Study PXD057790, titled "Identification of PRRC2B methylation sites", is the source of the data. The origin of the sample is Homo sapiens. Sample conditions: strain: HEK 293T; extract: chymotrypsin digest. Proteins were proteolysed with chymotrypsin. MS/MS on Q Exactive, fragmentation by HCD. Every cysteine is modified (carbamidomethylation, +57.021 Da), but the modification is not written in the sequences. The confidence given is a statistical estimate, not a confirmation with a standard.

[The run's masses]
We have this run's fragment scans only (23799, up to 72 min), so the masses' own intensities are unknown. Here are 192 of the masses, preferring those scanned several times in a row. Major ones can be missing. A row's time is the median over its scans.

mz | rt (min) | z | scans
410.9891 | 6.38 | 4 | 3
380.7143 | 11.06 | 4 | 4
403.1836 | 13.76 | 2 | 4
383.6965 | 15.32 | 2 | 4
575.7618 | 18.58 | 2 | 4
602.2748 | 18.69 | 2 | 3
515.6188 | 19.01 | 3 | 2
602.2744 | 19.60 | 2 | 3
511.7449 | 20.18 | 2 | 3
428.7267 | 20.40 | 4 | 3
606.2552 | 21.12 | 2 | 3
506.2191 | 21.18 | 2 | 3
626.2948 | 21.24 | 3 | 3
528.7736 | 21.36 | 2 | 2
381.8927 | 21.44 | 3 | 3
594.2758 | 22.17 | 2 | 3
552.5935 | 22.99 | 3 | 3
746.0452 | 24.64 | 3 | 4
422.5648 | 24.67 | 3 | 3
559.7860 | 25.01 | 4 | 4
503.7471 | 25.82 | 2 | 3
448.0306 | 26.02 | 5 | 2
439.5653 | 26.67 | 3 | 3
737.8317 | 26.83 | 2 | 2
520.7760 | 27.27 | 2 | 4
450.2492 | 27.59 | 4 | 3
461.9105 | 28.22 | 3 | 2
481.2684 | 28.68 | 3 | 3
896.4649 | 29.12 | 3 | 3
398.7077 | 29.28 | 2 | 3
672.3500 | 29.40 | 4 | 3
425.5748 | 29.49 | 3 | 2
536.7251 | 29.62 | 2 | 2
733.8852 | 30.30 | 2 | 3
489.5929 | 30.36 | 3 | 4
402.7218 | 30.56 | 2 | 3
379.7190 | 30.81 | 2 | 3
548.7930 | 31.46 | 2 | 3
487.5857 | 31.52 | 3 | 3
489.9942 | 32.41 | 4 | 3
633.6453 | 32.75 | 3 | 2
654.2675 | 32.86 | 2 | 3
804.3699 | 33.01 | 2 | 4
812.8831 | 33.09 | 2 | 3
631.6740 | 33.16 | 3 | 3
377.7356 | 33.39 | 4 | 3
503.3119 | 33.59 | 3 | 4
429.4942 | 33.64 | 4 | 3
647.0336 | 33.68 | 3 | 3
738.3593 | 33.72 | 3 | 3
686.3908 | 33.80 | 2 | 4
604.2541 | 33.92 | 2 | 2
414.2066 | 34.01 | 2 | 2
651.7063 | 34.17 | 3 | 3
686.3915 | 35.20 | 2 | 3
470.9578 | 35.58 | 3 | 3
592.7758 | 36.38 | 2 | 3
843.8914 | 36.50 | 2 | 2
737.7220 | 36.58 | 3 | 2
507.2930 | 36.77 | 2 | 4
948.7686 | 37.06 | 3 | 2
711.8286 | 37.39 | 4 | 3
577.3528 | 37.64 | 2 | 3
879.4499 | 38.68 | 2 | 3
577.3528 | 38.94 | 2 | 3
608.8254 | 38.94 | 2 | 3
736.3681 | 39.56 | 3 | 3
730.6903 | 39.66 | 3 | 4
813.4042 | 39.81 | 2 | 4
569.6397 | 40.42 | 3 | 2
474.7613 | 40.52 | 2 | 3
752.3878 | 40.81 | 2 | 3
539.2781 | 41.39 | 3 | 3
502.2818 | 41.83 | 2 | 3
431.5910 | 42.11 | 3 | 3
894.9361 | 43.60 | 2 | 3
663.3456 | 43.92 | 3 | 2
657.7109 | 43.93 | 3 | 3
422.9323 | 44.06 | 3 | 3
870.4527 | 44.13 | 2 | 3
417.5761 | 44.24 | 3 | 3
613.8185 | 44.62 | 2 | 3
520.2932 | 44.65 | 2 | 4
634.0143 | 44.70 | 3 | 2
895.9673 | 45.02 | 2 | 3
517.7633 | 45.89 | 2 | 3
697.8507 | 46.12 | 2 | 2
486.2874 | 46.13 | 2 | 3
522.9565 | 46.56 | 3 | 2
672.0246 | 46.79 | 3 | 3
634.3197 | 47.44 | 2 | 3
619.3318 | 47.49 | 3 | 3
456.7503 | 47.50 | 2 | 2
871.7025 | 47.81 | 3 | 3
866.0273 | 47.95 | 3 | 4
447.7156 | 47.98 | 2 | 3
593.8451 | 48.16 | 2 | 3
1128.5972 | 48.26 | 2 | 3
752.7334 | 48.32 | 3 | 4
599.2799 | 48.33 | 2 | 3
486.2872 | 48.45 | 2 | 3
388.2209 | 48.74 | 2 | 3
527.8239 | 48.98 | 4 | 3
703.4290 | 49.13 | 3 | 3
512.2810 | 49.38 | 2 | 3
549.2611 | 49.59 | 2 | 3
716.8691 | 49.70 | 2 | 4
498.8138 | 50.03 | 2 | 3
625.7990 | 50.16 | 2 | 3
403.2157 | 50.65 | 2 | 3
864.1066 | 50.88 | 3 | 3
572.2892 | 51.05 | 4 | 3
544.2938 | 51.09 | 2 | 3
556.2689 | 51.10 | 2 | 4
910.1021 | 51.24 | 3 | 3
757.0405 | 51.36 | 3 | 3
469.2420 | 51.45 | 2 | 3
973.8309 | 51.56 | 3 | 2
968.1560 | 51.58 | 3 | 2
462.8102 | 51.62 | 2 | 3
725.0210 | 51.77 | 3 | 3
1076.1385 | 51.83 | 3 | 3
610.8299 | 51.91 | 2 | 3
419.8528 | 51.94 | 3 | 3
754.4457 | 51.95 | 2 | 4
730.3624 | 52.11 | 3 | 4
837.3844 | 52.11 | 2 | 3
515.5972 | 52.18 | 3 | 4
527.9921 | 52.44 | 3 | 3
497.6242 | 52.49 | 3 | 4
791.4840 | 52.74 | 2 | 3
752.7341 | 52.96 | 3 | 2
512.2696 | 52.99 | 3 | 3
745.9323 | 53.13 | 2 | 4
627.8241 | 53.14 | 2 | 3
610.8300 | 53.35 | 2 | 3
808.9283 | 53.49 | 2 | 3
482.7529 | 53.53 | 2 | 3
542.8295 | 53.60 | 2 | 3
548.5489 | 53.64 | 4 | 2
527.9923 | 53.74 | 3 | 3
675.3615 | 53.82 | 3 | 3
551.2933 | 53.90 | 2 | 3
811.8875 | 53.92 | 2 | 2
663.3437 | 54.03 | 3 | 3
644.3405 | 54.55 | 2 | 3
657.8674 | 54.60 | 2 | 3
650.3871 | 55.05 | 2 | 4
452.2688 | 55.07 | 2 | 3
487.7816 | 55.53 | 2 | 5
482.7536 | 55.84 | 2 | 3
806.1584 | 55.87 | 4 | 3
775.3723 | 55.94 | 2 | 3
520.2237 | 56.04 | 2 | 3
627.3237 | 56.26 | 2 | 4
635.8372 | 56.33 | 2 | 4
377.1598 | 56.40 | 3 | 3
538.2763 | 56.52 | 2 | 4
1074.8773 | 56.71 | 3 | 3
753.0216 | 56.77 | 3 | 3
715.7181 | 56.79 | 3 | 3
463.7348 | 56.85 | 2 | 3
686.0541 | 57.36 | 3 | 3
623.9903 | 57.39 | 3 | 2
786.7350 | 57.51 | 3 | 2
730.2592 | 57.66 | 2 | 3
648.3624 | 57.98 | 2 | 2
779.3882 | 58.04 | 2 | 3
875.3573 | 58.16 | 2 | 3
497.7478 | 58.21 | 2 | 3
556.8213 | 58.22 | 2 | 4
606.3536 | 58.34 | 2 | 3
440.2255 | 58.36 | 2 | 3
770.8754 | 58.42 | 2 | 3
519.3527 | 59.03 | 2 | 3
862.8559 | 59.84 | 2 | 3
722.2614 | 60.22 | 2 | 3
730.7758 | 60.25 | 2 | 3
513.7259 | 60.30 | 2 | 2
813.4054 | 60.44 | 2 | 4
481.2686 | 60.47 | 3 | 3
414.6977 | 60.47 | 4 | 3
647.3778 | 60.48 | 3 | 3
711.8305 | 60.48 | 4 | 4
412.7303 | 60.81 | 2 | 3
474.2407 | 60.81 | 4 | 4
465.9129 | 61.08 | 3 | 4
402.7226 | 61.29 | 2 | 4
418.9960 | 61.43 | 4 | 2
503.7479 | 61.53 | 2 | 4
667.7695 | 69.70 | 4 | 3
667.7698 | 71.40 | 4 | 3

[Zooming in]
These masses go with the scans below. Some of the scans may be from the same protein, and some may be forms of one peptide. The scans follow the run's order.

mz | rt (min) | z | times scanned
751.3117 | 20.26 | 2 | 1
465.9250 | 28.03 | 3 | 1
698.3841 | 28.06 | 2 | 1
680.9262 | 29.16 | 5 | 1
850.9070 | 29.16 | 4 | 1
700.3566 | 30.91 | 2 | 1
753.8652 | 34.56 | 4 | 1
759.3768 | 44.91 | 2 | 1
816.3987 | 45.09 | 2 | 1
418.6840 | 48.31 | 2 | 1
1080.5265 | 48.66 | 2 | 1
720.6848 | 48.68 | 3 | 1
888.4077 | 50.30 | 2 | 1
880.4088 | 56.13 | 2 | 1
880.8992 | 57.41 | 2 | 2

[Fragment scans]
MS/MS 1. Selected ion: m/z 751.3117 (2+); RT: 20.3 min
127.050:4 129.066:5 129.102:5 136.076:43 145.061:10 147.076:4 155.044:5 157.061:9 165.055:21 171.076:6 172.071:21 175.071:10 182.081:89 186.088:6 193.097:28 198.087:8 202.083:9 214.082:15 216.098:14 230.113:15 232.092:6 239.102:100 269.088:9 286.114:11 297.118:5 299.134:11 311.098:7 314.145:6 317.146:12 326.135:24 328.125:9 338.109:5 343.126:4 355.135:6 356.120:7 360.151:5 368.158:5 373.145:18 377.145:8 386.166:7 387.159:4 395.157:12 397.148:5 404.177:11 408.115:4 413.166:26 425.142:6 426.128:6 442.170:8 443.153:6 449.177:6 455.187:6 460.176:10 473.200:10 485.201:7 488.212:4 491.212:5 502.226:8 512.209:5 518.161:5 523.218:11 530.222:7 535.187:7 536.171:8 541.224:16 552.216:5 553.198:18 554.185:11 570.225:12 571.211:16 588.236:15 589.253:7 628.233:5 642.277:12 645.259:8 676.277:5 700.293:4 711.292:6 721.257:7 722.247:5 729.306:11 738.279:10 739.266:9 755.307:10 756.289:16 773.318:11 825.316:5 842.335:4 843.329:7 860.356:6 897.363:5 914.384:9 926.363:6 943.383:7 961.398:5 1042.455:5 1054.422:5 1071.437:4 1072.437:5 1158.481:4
Explained peaks: y1 (182.081); y2 (239.102); y3 (326.135); y4 (413.166); y5 (541.224); y6 (642.277); y7 (729.306); y9 (914.384); y10 (1042.455); b2 (172.071); b3 (286.114); b4 (373.145); b5 (460.176); b6 (588.236); b7 (645.259); b8 (773.318); b9 (860.356); b10 (961.398); y4-H2O (395.157); y5-H2O (523.218); y7-H2O (711.292); y9-NH3 (897.363); b2-NH3 (155.044); b3-NH3 (269.088); b4-H2O (355.135); b4-NH3 (356.120); b5-H2O (442.170); b5-NH3 (443.153); b6-H2O (570.225); b6-NH3 (571.211); b7-NH3 (628.233); b8-H2O (755.307); b8-NH3 (756.289); b9-H2O (842.335); b9-NH3 (843.329); b10-H2O (943.383); b11-H2O (1071.437); b11-NH3 (1072.437); b12-H2O (1158.481); int. SG-H2O (127.050); int. SG (145.061); int. SS-CO (147.076); int. SS-H2O (157.061); int. SS (175.071); int. QG (186.088); int. SQ-H2O (198.087); int. NS (202.083); int. SSG-H2O (214.082); int. SQ (216.098); int. TQ (230.113); int. SSG (232.092); int. QST-H2O (299.134); int. QGQ (314.145); int. QST (317.146); int. SSQG (360.151); int. STQS (404.177); imm Y (136.076)
Candidates:
1. GNNSSQGQSTQSSGY [99%]
Source protein: YTH domain-containing family protein 2 (YTHDF2, Q9Y5A9)

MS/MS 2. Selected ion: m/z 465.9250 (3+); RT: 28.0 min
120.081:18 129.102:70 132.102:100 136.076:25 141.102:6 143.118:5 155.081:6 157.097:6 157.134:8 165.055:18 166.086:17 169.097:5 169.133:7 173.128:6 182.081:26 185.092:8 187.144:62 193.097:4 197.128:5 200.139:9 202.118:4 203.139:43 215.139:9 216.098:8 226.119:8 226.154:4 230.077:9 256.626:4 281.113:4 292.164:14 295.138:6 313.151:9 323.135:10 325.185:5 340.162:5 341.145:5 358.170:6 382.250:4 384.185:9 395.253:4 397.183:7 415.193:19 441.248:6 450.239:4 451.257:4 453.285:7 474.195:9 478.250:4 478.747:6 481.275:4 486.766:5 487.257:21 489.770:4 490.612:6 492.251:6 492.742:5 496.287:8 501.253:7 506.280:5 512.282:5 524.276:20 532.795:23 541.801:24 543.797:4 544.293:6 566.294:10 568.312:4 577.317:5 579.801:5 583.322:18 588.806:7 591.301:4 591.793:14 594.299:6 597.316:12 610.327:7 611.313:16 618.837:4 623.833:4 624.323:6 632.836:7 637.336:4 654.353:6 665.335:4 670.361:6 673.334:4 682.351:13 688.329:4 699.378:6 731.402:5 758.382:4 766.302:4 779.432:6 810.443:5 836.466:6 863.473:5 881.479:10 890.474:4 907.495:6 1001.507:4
Explained peaks: y1 (132.102); y2 (203.139); b2 (230.077); b3 (358.170); b4 (415.193); b5++ (256.626); b6 (611.313); b7 (682.351); b8 (810.443); b9 (881.479); b9++ (441.248); b10++ (489.770); b12++ (597.316); b13++ (632.836); y6-H2O (568.312); b3-H2O (340.162); b3-NH3 (341.145); b4-H2O (397.183); b9-H2O (863.473); b12-NH3++ (588.806); b13-H2O++ (623.833); b13-NH3++ (624.323); a6 (583.322); a7 (654.353); int. PSQ-H2O (295.138); int. PSQ (313.151); int. GPVA (325.185); int. APSQ (384.185)
Candidates:
1. DNKGPVAKAPSQAL [99%]
Source protein: YTH domain-containing family protein 2 (YTHDF2, Q9Y5A9)

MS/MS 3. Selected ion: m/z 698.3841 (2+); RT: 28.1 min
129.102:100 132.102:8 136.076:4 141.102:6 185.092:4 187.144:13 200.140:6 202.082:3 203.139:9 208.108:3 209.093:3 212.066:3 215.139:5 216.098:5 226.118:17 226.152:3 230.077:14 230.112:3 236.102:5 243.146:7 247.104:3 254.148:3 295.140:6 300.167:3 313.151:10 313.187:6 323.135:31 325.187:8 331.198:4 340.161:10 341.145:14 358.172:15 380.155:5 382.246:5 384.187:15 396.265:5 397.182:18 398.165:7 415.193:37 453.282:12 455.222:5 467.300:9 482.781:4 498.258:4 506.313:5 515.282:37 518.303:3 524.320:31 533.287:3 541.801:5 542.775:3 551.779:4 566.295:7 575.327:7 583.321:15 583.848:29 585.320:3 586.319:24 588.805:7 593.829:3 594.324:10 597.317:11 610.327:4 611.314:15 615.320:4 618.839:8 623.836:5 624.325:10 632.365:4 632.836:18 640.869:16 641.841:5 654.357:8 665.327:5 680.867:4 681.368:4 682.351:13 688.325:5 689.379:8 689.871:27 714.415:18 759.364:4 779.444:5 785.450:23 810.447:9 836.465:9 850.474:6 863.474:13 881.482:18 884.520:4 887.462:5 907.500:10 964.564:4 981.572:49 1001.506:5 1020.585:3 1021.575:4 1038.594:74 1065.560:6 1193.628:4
The same neutral mass as scan 2, at another charge and at about the same time. Shared peaks include that scan's b6, b7, b8, b9, b12++, b13++, y1 and y2.
Explained peaks: y1 (132.102); y2 (203.139); y3 (331.198); y5 (515.282); y6 (586.319); y7 (714.415); y8 (785.450); y9 (884.520); y10 (981.572); y11 (1038.594); y12++ (583.848); y13++ (640.869); b2 (230.077); b3 (358.172); b4 (415.193); b6 (611.314); b7 (682.351); b8 (810.447); b9 (881.482); b11 (1065.560); b11++ (533.287); b12 (1193.628); b12++ (597.317); b13++ (632.836); y3-H2O (313.187); y5-NH3 (498.258); y10-NH3++ (482.781); y11-H2O (1020.585); y11-NH3 (1021.575); b2-H2O (212.066); b3-H2O (340.161); b3-NH3 (341.145); b4-H2O (397.182); b4-NH3 (398.165); b7-NH3 (665.327); b9-H2O (863.474); b12-NH3++ (588.805); b13-H2O++ (623.836); b13-NH3++ (624.325); a2 (202.082); a6 (583.321); a7 (654.357); p-H2O++ (689.379); p-NH3++ (689.871); int. PS (185.092); int. AK (200.140); int. SQ (216.098); int. NK (243.146); int. GPV (254.148); int. PSQ-H2O (295.140); int. NKG (300.167); int. PSQ (313.151); int. GPVA (325.187); int. KGPV (382.246); int. APSQ (384.187); int. PVAKA (467.300)
Candidates:
1. DNKGPVAKAPSQAL [99%]
Source protein: YTH domain-containing family protein 2 (YTHDF2, Q9Y5A9)

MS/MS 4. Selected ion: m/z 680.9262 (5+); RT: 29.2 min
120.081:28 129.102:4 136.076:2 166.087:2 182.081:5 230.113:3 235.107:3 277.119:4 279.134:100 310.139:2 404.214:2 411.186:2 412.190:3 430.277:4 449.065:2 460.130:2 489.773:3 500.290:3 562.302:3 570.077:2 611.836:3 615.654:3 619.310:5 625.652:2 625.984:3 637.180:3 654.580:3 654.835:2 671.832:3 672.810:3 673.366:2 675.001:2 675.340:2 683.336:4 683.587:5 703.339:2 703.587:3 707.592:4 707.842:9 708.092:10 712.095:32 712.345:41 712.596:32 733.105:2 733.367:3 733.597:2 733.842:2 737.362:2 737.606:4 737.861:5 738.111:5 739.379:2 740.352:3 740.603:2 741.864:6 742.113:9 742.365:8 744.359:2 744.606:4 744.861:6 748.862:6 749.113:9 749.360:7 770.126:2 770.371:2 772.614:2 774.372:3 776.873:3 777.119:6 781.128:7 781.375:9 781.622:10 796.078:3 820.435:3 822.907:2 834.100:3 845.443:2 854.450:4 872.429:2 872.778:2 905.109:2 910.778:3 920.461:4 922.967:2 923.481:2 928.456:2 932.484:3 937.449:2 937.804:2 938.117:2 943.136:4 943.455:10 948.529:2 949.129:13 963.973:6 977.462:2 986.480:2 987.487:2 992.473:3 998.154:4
Explained peaks: y1 (182.081); y2 (279.134); b10++ (562.302); b11++ (611.836); b16++ (854.450); b17++ (922.967); b17+++ (615.654); b20+++ (739.379); b22+++ (796.078); b23+++ (834.100); b24+++ (872.429); b25+++ (910.778); b26+++ (949.129); b27+++ (998.154); b7-NH3++ (404.214); b16-H2O++ (845.443); a2 (230.113); int. NDDD (460.130); imm F (120.081); imm Y (136.076)
Candidates:
1. EQRPKGQGNKVQNGSVHQKDGLNDDDFEPY selected as M+1 [90%]
Source protein: YTH domain-containing family protein 2 (YTHDF2, Q9Y5A9)

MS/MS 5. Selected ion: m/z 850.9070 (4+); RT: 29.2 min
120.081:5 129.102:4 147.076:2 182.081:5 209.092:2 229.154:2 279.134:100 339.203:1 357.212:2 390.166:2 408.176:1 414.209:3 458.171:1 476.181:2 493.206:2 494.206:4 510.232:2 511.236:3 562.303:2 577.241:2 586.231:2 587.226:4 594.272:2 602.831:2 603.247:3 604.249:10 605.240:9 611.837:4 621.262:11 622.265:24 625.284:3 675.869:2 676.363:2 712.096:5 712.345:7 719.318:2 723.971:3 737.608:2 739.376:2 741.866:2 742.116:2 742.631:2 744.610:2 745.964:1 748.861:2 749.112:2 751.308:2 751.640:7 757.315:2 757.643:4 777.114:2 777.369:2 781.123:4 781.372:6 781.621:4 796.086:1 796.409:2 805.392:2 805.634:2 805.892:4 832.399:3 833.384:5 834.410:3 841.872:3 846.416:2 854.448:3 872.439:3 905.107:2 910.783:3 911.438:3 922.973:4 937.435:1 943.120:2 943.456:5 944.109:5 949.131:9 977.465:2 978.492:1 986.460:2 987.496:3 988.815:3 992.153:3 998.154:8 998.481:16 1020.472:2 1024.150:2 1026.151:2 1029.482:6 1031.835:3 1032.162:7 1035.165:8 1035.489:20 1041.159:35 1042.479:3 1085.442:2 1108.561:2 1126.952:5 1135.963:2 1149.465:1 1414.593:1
Explained peaks: y1 (182.081); y2 (279.134); y3 (408.176); b3 (414.209); b10++ (562.303); b11++ (611.837); b12++ (675.869); b16++ (854.448); b17++ (922.973); b20++ (1108.561); b20+++ (739.376); b22+++ (796.086); b24+++ (872.439); b25+++ (910.783); b26+++ (949.131); b27+++ (998.154); b28+++ (1041.159); y3-H2O (390.166); b11-H2O++ (602.831); b15-NH3++ (796.409); imm F (120.081); b27+++ isotope (998.481)
Candidates:
1. EQRPKGQGNKVQNGSVHQKDGLNDDDFEPY selected as M+1 [90%]
Source protein: YTH domain-containing family protein 2 (YTHDF2, Q9Y5A9)

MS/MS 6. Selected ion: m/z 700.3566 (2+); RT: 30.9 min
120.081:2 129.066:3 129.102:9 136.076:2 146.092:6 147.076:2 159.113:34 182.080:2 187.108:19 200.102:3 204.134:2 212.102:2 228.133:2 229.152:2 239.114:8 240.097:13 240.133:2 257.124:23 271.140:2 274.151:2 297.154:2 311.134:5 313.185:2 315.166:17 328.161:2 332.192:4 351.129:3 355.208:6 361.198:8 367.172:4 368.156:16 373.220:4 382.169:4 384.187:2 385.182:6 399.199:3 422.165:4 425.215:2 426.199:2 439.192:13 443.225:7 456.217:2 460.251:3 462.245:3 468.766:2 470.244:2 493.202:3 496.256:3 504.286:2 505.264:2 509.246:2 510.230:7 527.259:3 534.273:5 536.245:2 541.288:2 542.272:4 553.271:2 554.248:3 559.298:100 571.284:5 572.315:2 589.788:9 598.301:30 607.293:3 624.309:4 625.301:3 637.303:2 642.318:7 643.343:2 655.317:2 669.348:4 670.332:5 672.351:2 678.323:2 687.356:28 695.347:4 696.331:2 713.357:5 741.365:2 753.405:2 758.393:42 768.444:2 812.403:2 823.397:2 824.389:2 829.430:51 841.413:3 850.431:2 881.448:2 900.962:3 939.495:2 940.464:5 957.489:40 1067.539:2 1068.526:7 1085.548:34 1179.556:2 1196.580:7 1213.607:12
Explained peaks: y2 (361.198); y3 (462.245); y4 (559.298); y5 (687.356); y6 (758.393); y7 (829.430); y8 (957.489); y9 (1085.548); y10 (1213.607); b2 (187.108); b3 (315.166); b4 (443.225); b5 (571.284); b6 (642.318); b7 (713.357); b8 (841.413); y4-H2O (541.288); y4-NH3 (542.272); y5-H2O (669.348); y5-NH3 (670.332); y6-NH3 (741.365); y7-NH3 (812.403); y8-NH3 (940.464); y8-H2O++ (470.244); y9-H2O (1067.539); y9-NH3 (1068.526); y9-H2O++ (534.273); y10-NH3 (1196.580); b3-H2O (297.154); b4-H2O (425.215); b4-NH3 (426.199); b5-H2O (553.271); b6-H2O (624.309); b7-H2O (695.347); b7-NH3 (696.331); b8-H2O (823.397); b8-NH3 (824.389); a2 (159.113); int. QA (200.102); int. VQ (228.133); int. QQ (257.124); int. QAA (271.140); int. QQA (328.161); int. PTR (355.208); int. QQQ (385.182); int. QQAA (399.199); int. QQQA (456.217)
Candidates:
1. SVQQQAAQPTRW [99%]
Source protein: YTH domain-containing family protein 2 (YTHDF2, Q9Y5A9)

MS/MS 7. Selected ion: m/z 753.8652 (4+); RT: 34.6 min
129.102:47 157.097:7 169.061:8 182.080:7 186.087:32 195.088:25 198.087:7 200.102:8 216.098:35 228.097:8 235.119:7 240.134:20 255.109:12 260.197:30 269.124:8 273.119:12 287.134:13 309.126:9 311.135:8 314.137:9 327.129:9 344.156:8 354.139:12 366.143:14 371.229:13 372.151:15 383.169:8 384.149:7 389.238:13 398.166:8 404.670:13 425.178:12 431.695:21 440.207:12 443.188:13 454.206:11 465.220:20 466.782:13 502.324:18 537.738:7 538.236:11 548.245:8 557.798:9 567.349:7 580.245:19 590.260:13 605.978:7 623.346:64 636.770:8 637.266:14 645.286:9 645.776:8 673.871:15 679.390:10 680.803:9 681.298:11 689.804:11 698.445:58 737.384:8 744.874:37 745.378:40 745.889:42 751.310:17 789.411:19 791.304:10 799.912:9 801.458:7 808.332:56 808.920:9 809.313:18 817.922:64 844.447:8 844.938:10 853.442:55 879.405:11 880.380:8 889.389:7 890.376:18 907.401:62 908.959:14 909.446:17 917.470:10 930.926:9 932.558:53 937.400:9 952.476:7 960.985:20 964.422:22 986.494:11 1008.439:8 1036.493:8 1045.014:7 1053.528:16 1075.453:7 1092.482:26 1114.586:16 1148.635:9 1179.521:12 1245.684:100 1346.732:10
Explained peaks: y2 (260.197); y3 (389.238); y4 (502.324); y6 (698.445); y8 (932.558); y8++ (466.782); y10 (1148.635); y11 (1245.684); y11++ (623.346); y12 (1346.732); y12++ (673.871); y14++ (745.889); y15++ (789.411); y16++ (817.922); y17++ (853.442); y18++ (917.470); y19++ (960.985); y21++ (1053.528); b2 (195.088); b5 (465.220); b6 (580.245); b7 (637.266); b8 (751.310); b9 (808.332); b9++ (404.670); b10 (907.401); b10++ (454.206); b11 (964.422); b12 (1092.482); b13 (1179.521); b13++ (590.260); b15++ (689.804); y3-H2O (371.229); y14-NH3++ (737.384); y16-H2O++ (808.920); y18-NH3++ (908.959); y19-NH3++ (952.476); y21-NH3++ (1045.014); b9-NH3 (791.304); b10-H2O (889.389); b10-NH3 (890.376); b12-NH3 (1075.453); b12-H2O++ (537.738); b12-NH3++ (538.236); b14-H2O++ (645.286); b14-NH3++ (645.776); b15-H2O++ (680.803); b15-NH3++ (681.298); a10 (879.405); int. GV-CO (129.102); int. GV (157.097); int. GQ (186.087); int. QS-H2O (198.087); int. QA (200.102); int. QS (216.098); int. PH (235.119); int. GQS-H2O (255.109); int. SQA-H2O (269.124); int. GQS (273.119); int. SQA (287.134); int. PSE (314.137); int. QSQ (344.156); int. PSEPH (548.245); int. PVLEK (567.349)
Candidates:
1. GHNGVDGNGVGQSQAGSGSTPSEPHPVLEKL [99%]
Source protein: YTH domain-containing family protein 2 (YTHDF2, Q9Y5A9)

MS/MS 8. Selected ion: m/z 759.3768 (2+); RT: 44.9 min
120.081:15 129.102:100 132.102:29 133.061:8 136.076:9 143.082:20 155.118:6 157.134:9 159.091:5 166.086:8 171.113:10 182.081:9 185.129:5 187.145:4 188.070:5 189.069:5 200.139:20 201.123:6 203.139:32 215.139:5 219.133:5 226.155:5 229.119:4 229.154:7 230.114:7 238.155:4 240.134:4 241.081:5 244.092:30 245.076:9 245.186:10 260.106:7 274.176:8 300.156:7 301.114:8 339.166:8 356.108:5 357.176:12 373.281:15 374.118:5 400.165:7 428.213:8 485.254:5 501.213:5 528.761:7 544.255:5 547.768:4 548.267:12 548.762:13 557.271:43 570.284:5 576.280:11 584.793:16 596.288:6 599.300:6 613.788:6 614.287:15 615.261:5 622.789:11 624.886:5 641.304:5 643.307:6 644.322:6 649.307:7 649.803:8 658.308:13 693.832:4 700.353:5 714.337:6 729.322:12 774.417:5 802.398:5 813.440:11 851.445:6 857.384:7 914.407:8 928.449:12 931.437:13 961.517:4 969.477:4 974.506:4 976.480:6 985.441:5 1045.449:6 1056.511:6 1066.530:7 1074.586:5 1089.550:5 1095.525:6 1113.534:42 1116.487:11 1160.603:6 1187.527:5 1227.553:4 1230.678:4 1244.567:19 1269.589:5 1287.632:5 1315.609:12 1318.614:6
Explained peaks: y1 (132.102); y2 (203.139); y3 (274.176); y13 (1318.614); b2 (200.139); b5 (485.254); b6 (599.300); b7 (700.353); b8 (813.440); b9 (928.449); b10 (1056.511); b10++ (528.761); b11 (1113.534); b11++ (557.271); b12 (1244.567); b12++ (622.789); b13 (1315.609); b13++ (658.308); b14++ (693.832); y2-H2O (185.129); b11-H2O (1095.525); b11-H2O++ (548.267); b11-NH3++ (548.762); b12-NH3 (1227.553); b12-H2O++ (613.788); b12-NH3++ (614.287); b13-H2O++ (649.307); b13-NH3++ (649.803); int. GMA (260.106); int. DQG (301.114); int. IDQ (357.176); int. PGMN (400.165); int. PGMNT (501.213)
Candidates:
1. KAPGMNTIDQGMAAL [99%]
Source protein: YTH domain-containing family protein 2 (YTHDF2, Q9Y5A9)

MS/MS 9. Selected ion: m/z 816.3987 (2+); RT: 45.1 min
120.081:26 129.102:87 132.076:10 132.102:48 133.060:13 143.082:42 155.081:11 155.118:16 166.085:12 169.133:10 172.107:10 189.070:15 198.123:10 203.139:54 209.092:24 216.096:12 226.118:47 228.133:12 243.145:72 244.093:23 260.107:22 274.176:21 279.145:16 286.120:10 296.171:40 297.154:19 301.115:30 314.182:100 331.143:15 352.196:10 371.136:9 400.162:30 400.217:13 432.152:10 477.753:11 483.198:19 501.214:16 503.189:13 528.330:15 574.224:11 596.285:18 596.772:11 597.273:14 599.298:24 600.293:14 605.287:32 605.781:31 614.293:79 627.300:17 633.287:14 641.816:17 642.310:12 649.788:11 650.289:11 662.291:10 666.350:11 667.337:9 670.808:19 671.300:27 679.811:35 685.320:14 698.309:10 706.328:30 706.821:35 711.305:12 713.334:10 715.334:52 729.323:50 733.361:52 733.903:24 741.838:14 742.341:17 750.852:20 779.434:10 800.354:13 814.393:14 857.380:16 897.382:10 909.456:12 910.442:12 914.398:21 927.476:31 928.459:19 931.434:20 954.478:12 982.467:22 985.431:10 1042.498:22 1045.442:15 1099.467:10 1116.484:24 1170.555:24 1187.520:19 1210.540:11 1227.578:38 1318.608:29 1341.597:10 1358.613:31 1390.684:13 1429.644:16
Compared with scan 8, this peptide measures about 114.04 Da heavier. The peaks in common include that scan's y1, y2, y3 and y13. Moved by the same mass: scan 8's b2 to 314.182 (b3 here), b5 to 599.298 (b6 here), b6 to 713.334 (b7 here), b7 to 814.393 (b8 here), b8 to 927.476 (b9 here).
Explained peaks: y1 (132.102); y2 (203.139); y3 (274.176); y13 (1318.608); b2 (243.145); b3 (314.182); b6 (599.298); b7 (713.334); b8 (814.393); b9 (927.476); b10 (1042.498); b11 (1170.555); b12 (1227.578); b12++ (614.293); b13 (1358.613); b13++ (679.811); b14 (1429.644); b14++ (715.334); b15++ (750.852); b2-NH3 (226.118); b3-H2O (296.171); b3-NH3 (297.154); b9-H2O (909.456); b9-NH3 (910.442); b12-NH3 (1210.540); b12-H2O++ (605.287); b12-NH3++ (605.781); b13-NH3 (1341.597); b13-H2O++ (670.808); b13-NH3++ (671.300); b14-H2O++ (706.328); b14-NH3++ (706.821); b15-H2O++ (741.838); b15-NH3++ (742.341); int. AA (143.082); int. PG (155.081); int. GM (189.070); int. NT (216.096); int. DQ (244.093); int. GMA (260.107); int. PGM (286.120); int. DQG (301.115); int. GMAA (331.143); int. PGMN (400.162); int. DQGM (432.152); int. PGMNT (501.214)
Candidates:
1. NKAPGMNTIDQGMAAL [99%]
Source protein: YTH domain-containing family protein 2 (YTHDF2, Q9Y5A9)

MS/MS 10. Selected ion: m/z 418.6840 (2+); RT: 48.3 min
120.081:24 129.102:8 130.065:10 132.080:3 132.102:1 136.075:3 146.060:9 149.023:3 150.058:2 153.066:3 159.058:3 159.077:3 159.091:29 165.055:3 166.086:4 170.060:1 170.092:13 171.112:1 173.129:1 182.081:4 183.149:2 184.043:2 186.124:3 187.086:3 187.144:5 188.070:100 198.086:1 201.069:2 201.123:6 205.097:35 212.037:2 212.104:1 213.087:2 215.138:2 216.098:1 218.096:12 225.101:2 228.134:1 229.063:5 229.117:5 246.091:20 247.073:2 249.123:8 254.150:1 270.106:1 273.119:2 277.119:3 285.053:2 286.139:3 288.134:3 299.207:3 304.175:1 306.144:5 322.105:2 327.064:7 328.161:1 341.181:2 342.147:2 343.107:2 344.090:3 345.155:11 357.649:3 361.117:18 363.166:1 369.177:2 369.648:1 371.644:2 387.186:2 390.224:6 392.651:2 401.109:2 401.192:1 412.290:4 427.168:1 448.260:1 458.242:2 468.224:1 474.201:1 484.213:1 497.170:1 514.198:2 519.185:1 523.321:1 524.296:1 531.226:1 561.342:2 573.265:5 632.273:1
Explained peaks: y1 (205.097); y2 (306.144); y3 (363.166); b2 (246.091); b3 (361.117); b4 (474.201); b5 (531.226); b6 (632.273); y1-H2O (187.086); y2-H2O (288.134); y3-H2O (345.155); y4-H2O (458.242); y5-H2O (573.265); b2-NH3 (229.063); b3-H2O (343.107); b3-NH3 (344.090); b5-NH3 (514.198); a2 (218.096); int. DIG (286.139); int. DIGT (387.186); imm W (159.091)
Candidates:
1. NMDIGTW [99%]
Source protein: YTH domain-containing family protein 2 (YTHDF2, Q9Y5A9) (or a close relative)

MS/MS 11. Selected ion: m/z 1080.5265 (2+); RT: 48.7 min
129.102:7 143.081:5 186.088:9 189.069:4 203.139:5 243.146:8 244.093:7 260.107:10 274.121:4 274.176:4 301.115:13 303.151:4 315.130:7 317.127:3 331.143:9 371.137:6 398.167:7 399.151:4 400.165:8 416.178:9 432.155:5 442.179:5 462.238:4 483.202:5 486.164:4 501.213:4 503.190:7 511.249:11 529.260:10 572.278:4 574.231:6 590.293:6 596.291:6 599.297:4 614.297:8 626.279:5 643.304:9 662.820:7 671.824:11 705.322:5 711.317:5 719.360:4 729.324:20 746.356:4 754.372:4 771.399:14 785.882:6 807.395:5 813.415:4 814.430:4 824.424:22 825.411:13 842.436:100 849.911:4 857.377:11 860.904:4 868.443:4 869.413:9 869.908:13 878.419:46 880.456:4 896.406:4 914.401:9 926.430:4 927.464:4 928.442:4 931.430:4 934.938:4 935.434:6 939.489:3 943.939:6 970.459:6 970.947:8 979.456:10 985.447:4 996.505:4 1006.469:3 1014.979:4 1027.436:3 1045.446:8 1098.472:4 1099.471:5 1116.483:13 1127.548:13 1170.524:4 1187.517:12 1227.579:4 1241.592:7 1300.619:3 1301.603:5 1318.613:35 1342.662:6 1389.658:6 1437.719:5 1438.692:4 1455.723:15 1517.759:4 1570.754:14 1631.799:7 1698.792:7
Compared with scan 9, the neutral mass is about 528.26 Da heavier. The peaks in common include that scan's y2, y3 and y13. Moved by the same mass: scan 9's b2 to 771.399 (b7 here), b3 to 842.436 (b8 here), b6 to 1127.548 (b11 here), b7 to 1241.592 (b12 here), b9 to 1455.723 (b14 here).
Explained peaks: y2 (203.139); y3 (274.176); y5 (462.238); y6 (590.293); y7 (705.322); y13 (1318.613); y14 (1389.658); y16 (1631.799); b2 (186.088); b3 (315.130); b4 (416.178); b5 (529.260); b6 (643.304); b7 (771.399); b8 (842.436); b9 (939.489); b10 (996.505); b11 (1127.548); b12 (1241.592); b13++ (671.824); b14 (1455.723); b15 (1570.754); b15++ (785.882); b16++ (849.911); b17++ (878.419); b18++ (943.939); b19++ (979.456); b20++ (1014.979); y16-H2O++ (807.395); b4-H2O (398.167); b4-NH3 (399.151); b5-H2O (511.249); b6-NH3 (626.279); b7-NH3 (754.372); b8-H2O (824.424); b8-NH3 (825.411); b13-H2O++ (662.820); b14-H2O (1437.719); b14-NH3 (1438.692); b14-H2O++ (719.360); b17-H2O++ (869.413); b17-NH3++ (869.908); b18-H2O++ (934.938); b18-NH3++ (935.434); b19-H2O++ (970.459); b19-NH3++ (970.947); b20-NH3++ (1006.469); int. AA (143.081); int. GM (189.069); int. NK (243.146); int. NE (244.093); int. GMA (260.107); int. MAA (274.121); int. DQG (301.115); int. QGM (317.127); int. GMAA (331.143); int. PGMN (400.165); int. DQGM (432.155); int. PGMNT (501.213); int. PGMNTI (614.297)
Candidates:
1. ANETLNKAPGMNTIDQGMAAL [99%]
Source protein: YTH domain-containing family protein 2 (YTHDF2, Q9Y5A9)

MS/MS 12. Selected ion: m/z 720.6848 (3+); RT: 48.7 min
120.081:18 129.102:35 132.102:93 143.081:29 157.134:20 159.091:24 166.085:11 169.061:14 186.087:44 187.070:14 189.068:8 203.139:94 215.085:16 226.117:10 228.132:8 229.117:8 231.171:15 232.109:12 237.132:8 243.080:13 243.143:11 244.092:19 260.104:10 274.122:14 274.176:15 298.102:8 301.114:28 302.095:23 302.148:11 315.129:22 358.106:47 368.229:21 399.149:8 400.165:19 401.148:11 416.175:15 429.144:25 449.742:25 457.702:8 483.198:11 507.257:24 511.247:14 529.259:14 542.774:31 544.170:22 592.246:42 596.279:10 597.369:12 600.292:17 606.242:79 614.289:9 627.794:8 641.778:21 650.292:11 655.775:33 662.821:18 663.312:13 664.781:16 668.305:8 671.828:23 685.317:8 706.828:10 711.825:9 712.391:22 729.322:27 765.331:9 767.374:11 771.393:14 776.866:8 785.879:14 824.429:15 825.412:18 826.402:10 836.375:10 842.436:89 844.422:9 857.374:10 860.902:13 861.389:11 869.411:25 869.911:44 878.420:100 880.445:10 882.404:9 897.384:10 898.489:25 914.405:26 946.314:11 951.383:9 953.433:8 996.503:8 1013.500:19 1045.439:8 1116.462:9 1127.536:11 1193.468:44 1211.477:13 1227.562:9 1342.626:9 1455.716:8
Same neutral mass as scan 11, in a different charge state and at about the same time. The peaks in common include that scan's b10, b11, b13++, b14, b15++, b17++, y2 and y3.
Explained peaks: y1 (132.102); y2 (203.139); y3 (274.176); b2 (186.087); b3 (315.129); b4 (416.175); b5 (529.259); b7 (771.393); b8 (842.436); b10 (996.503); b11 (1127.536); b13 (1342.626); b13++ (671.828); b14 (1455.716); b15++ (785.879); b17++ (878.420); b2-NH3 (169.061); b3-NH3 (298.102); b4-NH3 (399.149); b5-H2O (511.247); b8-H2O (824.429); b8-NH3 (825.412); b13-H2O++ (662.821); b13-NH3++ (663.312); b15-H2O++ (776.866); b17-H2O++ (869.411); b17-NH3++ (869.911); int. APG (226.117); int. GMA (260.104); int. MAA (274.122); int. DQG (301.114); int. PGMN (400.165)
Candidates:
1. ANETLNKAPGMNTIDQGMAAL [99%]
Source protein: YTH domain-containing family protein 2 (YTHDF2, Q9Y5A9)

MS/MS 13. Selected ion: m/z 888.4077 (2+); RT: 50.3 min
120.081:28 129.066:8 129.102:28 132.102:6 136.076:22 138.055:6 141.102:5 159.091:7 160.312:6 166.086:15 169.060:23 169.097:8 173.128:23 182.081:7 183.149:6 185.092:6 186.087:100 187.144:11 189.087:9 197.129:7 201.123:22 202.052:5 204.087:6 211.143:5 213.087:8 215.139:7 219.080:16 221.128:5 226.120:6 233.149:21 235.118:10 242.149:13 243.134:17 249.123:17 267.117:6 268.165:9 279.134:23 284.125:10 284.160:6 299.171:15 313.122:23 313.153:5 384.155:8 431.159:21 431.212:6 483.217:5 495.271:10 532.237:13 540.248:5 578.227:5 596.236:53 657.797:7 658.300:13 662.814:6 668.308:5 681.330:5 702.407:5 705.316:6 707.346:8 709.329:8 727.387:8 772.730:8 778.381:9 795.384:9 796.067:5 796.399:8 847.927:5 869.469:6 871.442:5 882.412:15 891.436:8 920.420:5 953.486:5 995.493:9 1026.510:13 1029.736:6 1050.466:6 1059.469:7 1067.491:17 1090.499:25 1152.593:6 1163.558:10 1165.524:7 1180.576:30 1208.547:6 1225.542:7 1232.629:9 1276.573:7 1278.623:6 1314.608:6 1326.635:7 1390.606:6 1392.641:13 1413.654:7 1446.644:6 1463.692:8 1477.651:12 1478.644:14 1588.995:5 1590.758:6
Explained peaks: y1 (166.086); y2 (313.122); y3 (384.155); y5 (596.236); y6 (709.329); y9 (1090.499); y11 (1276.573); y12 (1390.606); y13 (1477.651); b2 (186.087); b3 (299.171); b9 (920.420); b10 (1067.491); b11 (1180.576); b13 (1392.641); b14 (1463.692); y2-CH4SO (249.123); y5-CH4SO (532.237); y5-H2O (578.227); y9-CH4SO (1026.510); b2-NH3 (169.060); b5-NH3 (483.217); b6-NH3 (540.248); b7-H2O (668.308); b10-NH3 (1050.466); b11-NH3 (1163.558); b14-NH3 (1446.644); int. GEP (284.125); int. PDAM(ox) (431.159); int. PHFL (495.271); int. PHFLPD (707.346); imm F (120.081); y13 isotope (1478.644)
Candidates:
1. GQLSNGEPHFLPDAM(ox)F [99%]
Source protein: YTH domain-containing family protein 2 (YTHDF2, Q9Y5A9)

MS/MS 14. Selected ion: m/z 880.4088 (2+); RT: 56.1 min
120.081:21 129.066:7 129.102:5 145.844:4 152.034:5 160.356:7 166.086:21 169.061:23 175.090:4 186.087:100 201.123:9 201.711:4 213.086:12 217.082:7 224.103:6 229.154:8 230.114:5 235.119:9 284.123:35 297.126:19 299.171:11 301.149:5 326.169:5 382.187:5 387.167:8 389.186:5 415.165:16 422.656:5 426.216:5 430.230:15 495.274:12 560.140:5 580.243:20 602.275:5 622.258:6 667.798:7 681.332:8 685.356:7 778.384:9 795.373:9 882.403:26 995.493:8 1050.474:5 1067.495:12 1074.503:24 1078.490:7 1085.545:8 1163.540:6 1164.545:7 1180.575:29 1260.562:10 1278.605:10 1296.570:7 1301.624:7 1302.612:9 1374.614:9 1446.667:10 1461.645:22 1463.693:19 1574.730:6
Compared with scan 13, the neutral mass is about 16.00 Da lighter. Shared peaks include that scan's b2, b3, b10, b11, b14 and y1. Moved by the same mass: scan 13's y2 to 297.126, y5 to 580.243, y9 to 1074.503, y11 to 1260.562, y12 to 1374.614.
Explained peaks: y1 (166.086); y2 (297.126); y5 (580.243); y9 (1074.503); y10++ (602.275); y11 (1260.562); y12 (1374.614); y13 (1461.645); y14 (1574.730); b2 (186.087); b3 (299.171); b10 (1067.495); b11 (1180.575); b14 (1463.693); b2-NH3 (169.061); b11-NH3 (1163.540); b14-NH3 (1446.667); int. LS (201.123); int. PD (213.086); int. PH (235.119); int. GEP (284.123); int. LPD (326.169); int. PHF (382.187); int. PDAM (415.165); int. PHFL (495.274); imm F (120.081); b11-NH3 isotope (1164.545)
Candidates:
1. GQLSNGEPHFLPDAMF [99%]
Source protein: YTH domain-containing family protein 2 (YTHDF2, Q9Y5A9)

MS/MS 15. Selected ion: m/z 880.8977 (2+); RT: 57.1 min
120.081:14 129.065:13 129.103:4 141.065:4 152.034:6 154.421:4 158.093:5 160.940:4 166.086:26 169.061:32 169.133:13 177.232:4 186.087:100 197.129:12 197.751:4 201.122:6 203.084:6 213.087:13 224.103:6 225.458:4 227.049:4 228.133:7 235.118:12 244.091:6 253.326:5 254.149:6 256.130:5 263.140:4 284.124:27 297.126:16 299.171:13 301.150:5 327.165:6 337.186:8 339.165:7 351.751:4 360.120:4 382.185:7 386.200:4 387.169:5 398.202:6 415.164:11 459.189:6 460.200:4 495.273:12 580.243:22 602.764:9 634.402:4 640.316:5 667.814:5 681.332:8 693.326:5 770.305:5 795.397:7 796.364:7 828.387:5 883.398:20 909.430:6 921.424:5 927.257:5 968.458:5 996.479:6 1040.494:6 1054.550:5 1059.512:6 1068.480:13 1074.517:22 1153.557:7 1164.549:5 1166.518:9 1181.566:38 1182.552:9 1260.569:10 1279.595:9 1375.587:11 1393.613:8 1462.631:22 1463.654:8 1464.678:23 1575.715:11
Relative to scan 14, this peptide measures about 0.98 Da heavier. The peaks in common include scan 14's b2, b3, y1, y2, y5, y9 and y11. Moved by the same mass: that scan's b10 to 1068.480, b11 to 1181.566, b14 to 1464.678, y12 to 1375.587, y13 to 1462.631.
Explained peaks: y1 (166.086); y2 (297.126); y5 (580.243); y6 (693.326); y9 (1074.517); y11 (1260.569); y12 (1375.587); y13 (1462.631); y14 (1575.715); b2 (186.087); b3 (299.171); b4 (386.200); b10 (1068.480); b11 (1181.566); b14 (1464.678); b2-NH3 (169.061); a2 (158.093); a11 (1153.557); int. LS (201.122); int. AM (203.084); int. PD (213.087); int. PH (235.118); int. GEP (284.124); int. PHF (382.185); int. PDAM (415.164); int. PHFL (495.273); imm F (120.081)
Candidates:
1. GQLSN(deam)GEPHFLPDAMF [99%]
Source protein: YTH domain-containing family protein 2 (YTHDF2, Q9Y5A9)

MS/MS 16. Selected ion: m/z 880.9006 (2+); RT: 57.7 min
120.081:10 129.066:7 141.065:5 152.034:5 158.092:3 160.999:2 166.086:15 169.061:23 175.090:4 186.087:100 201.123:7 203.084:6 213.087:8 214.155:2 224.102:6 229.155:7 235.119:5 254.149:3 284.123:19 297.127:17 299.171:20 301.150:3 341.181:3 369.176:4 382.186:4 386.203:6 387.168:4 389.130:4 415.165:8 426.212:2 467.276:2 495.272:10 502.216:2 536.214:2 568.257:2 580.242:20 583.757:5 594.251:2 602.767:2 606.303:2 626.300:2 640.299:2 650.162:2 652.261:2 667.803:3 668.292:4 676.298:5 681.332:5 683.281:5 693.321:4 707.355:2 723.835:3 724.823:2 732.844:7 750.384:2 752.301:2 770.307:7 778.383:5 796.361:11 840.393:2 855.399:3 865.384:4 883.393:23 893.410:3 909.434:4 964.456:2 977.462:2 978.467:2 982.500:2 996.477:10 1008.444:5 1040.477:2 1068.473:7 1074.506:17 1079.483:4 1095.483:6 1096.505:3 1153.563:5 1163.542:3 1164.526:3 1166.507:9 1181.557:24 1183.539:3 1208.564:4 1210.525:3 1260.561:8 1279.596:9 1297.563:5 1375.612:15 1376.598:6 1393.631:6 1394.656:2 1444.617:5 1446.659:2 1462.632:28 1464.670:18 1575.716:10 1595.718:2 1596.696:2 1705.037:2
Same precursor as scan 15. The peaks in common include scan 15's y1, y2, y5, y6, y9, y11, y13 and y14.
Explained peaks: y1 (166.086); y2 (297.127); y5 (580.242); y6 (693.321); y7 (840.393); y8 (977.462); y9 (1074.506); y11 (1260.561); y13 (1462.632); y14 (1575.716); b2 (186.087); b3 (299.171); b4 (386.203); b10 (1068.473); b11 (1181.557); b13 (1393.631); b14 (1464.670); b14++ (732.844); b15 (1595.718); y13-H2O (1444.617); b2-NH3 (169.061); b4-NH3 (369.176); b11-H2O (1163.542); b11-NH3 (1164.526); b14-H2O (1446.659); b14-H2O++ (723.835); a2 (158.092); a10 (1040.477); a11 (1153.563); int. AM-CO (175.090); int. LS (201.123); int. AM (203.084); int. PD (213.087); int. PH (235.119); int. GEP (284.123); int. PHF (382.186); int. SN(deam)GE (389.130); int. PDAM (415.165); int. PHFL (495.272); int. PHFLPD (707.355); imm F (120.081); y8 isotope (978.467)
Candidates:
1. GQLSN(deam)GEPHFLPDAMF [99%]
Source protein: YTH domain-containing family protein 2 (YTHDF2, Q9Y5A9)

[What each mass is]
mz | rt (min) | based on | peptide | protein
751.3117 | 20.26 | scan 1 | GNNSSQGQSTQSSGY | YTHDF2
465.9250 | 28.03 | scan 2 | DNKGPVAKAPSQAL | YTHDF2
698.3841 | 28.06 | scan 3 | DNKGPVAKAPSQAL | YTHDF2
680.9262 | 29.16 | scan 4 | EQRPKGQGNKVQNGSVHQKDGLNDDDFEPY selected as M+1 | YTHDF2
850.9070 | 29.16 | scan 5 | EQRPKGQGNKVQNGSVHQKDGLNDDDFEPY selected as M+1 | YTHDF2
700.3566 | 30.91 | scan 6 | SVQQQAAQPTRW | YTHDF2
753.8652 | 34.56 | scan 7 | GHNGVDGNGVGQSQAGSGSTPSEPHPVLEKL | YTHDF2
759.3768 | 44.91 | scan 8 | KAPGMNTIDQGMAAL | YTHDF2
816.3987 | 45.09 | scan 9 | NKAPGMNTIDQGMAAL | YTHDF2
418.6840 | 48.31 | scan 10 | NMDIGTW | YTHDF2 (or a close relative)
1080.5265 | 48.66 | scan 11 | ANETLNKAPGMNTIDQGMAAL | YTHDF2
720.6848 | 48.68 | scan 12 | ANETLNKAPGMNTIDQGMAAL | YTHDF2
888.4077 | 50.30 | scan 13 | GQLSNGEPHFLPDAM(ox)F | YTHDF2
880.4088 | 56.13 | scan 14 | GQLSNGEPHFLPDAMF | YTHDF2
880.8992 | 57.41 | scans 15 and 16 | GQLSN(deam)GEPHFLPDAMF | YTHDF2

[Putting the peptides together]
- Scans 1, 2, 3, 4, 5, 6, 7, 8, 9, 10, 11, 12, 13, 14, 15 and 16: 10 peptides of YTH domain-containing family protein 2 (YTHDF2, Q9Y5A9). These scans cover residues 8-37, 90-105, 135-149, 172-192, 272-292, 340-351 and 362-392 of its 579 residues. 1 of the peptides could also come from a close relative.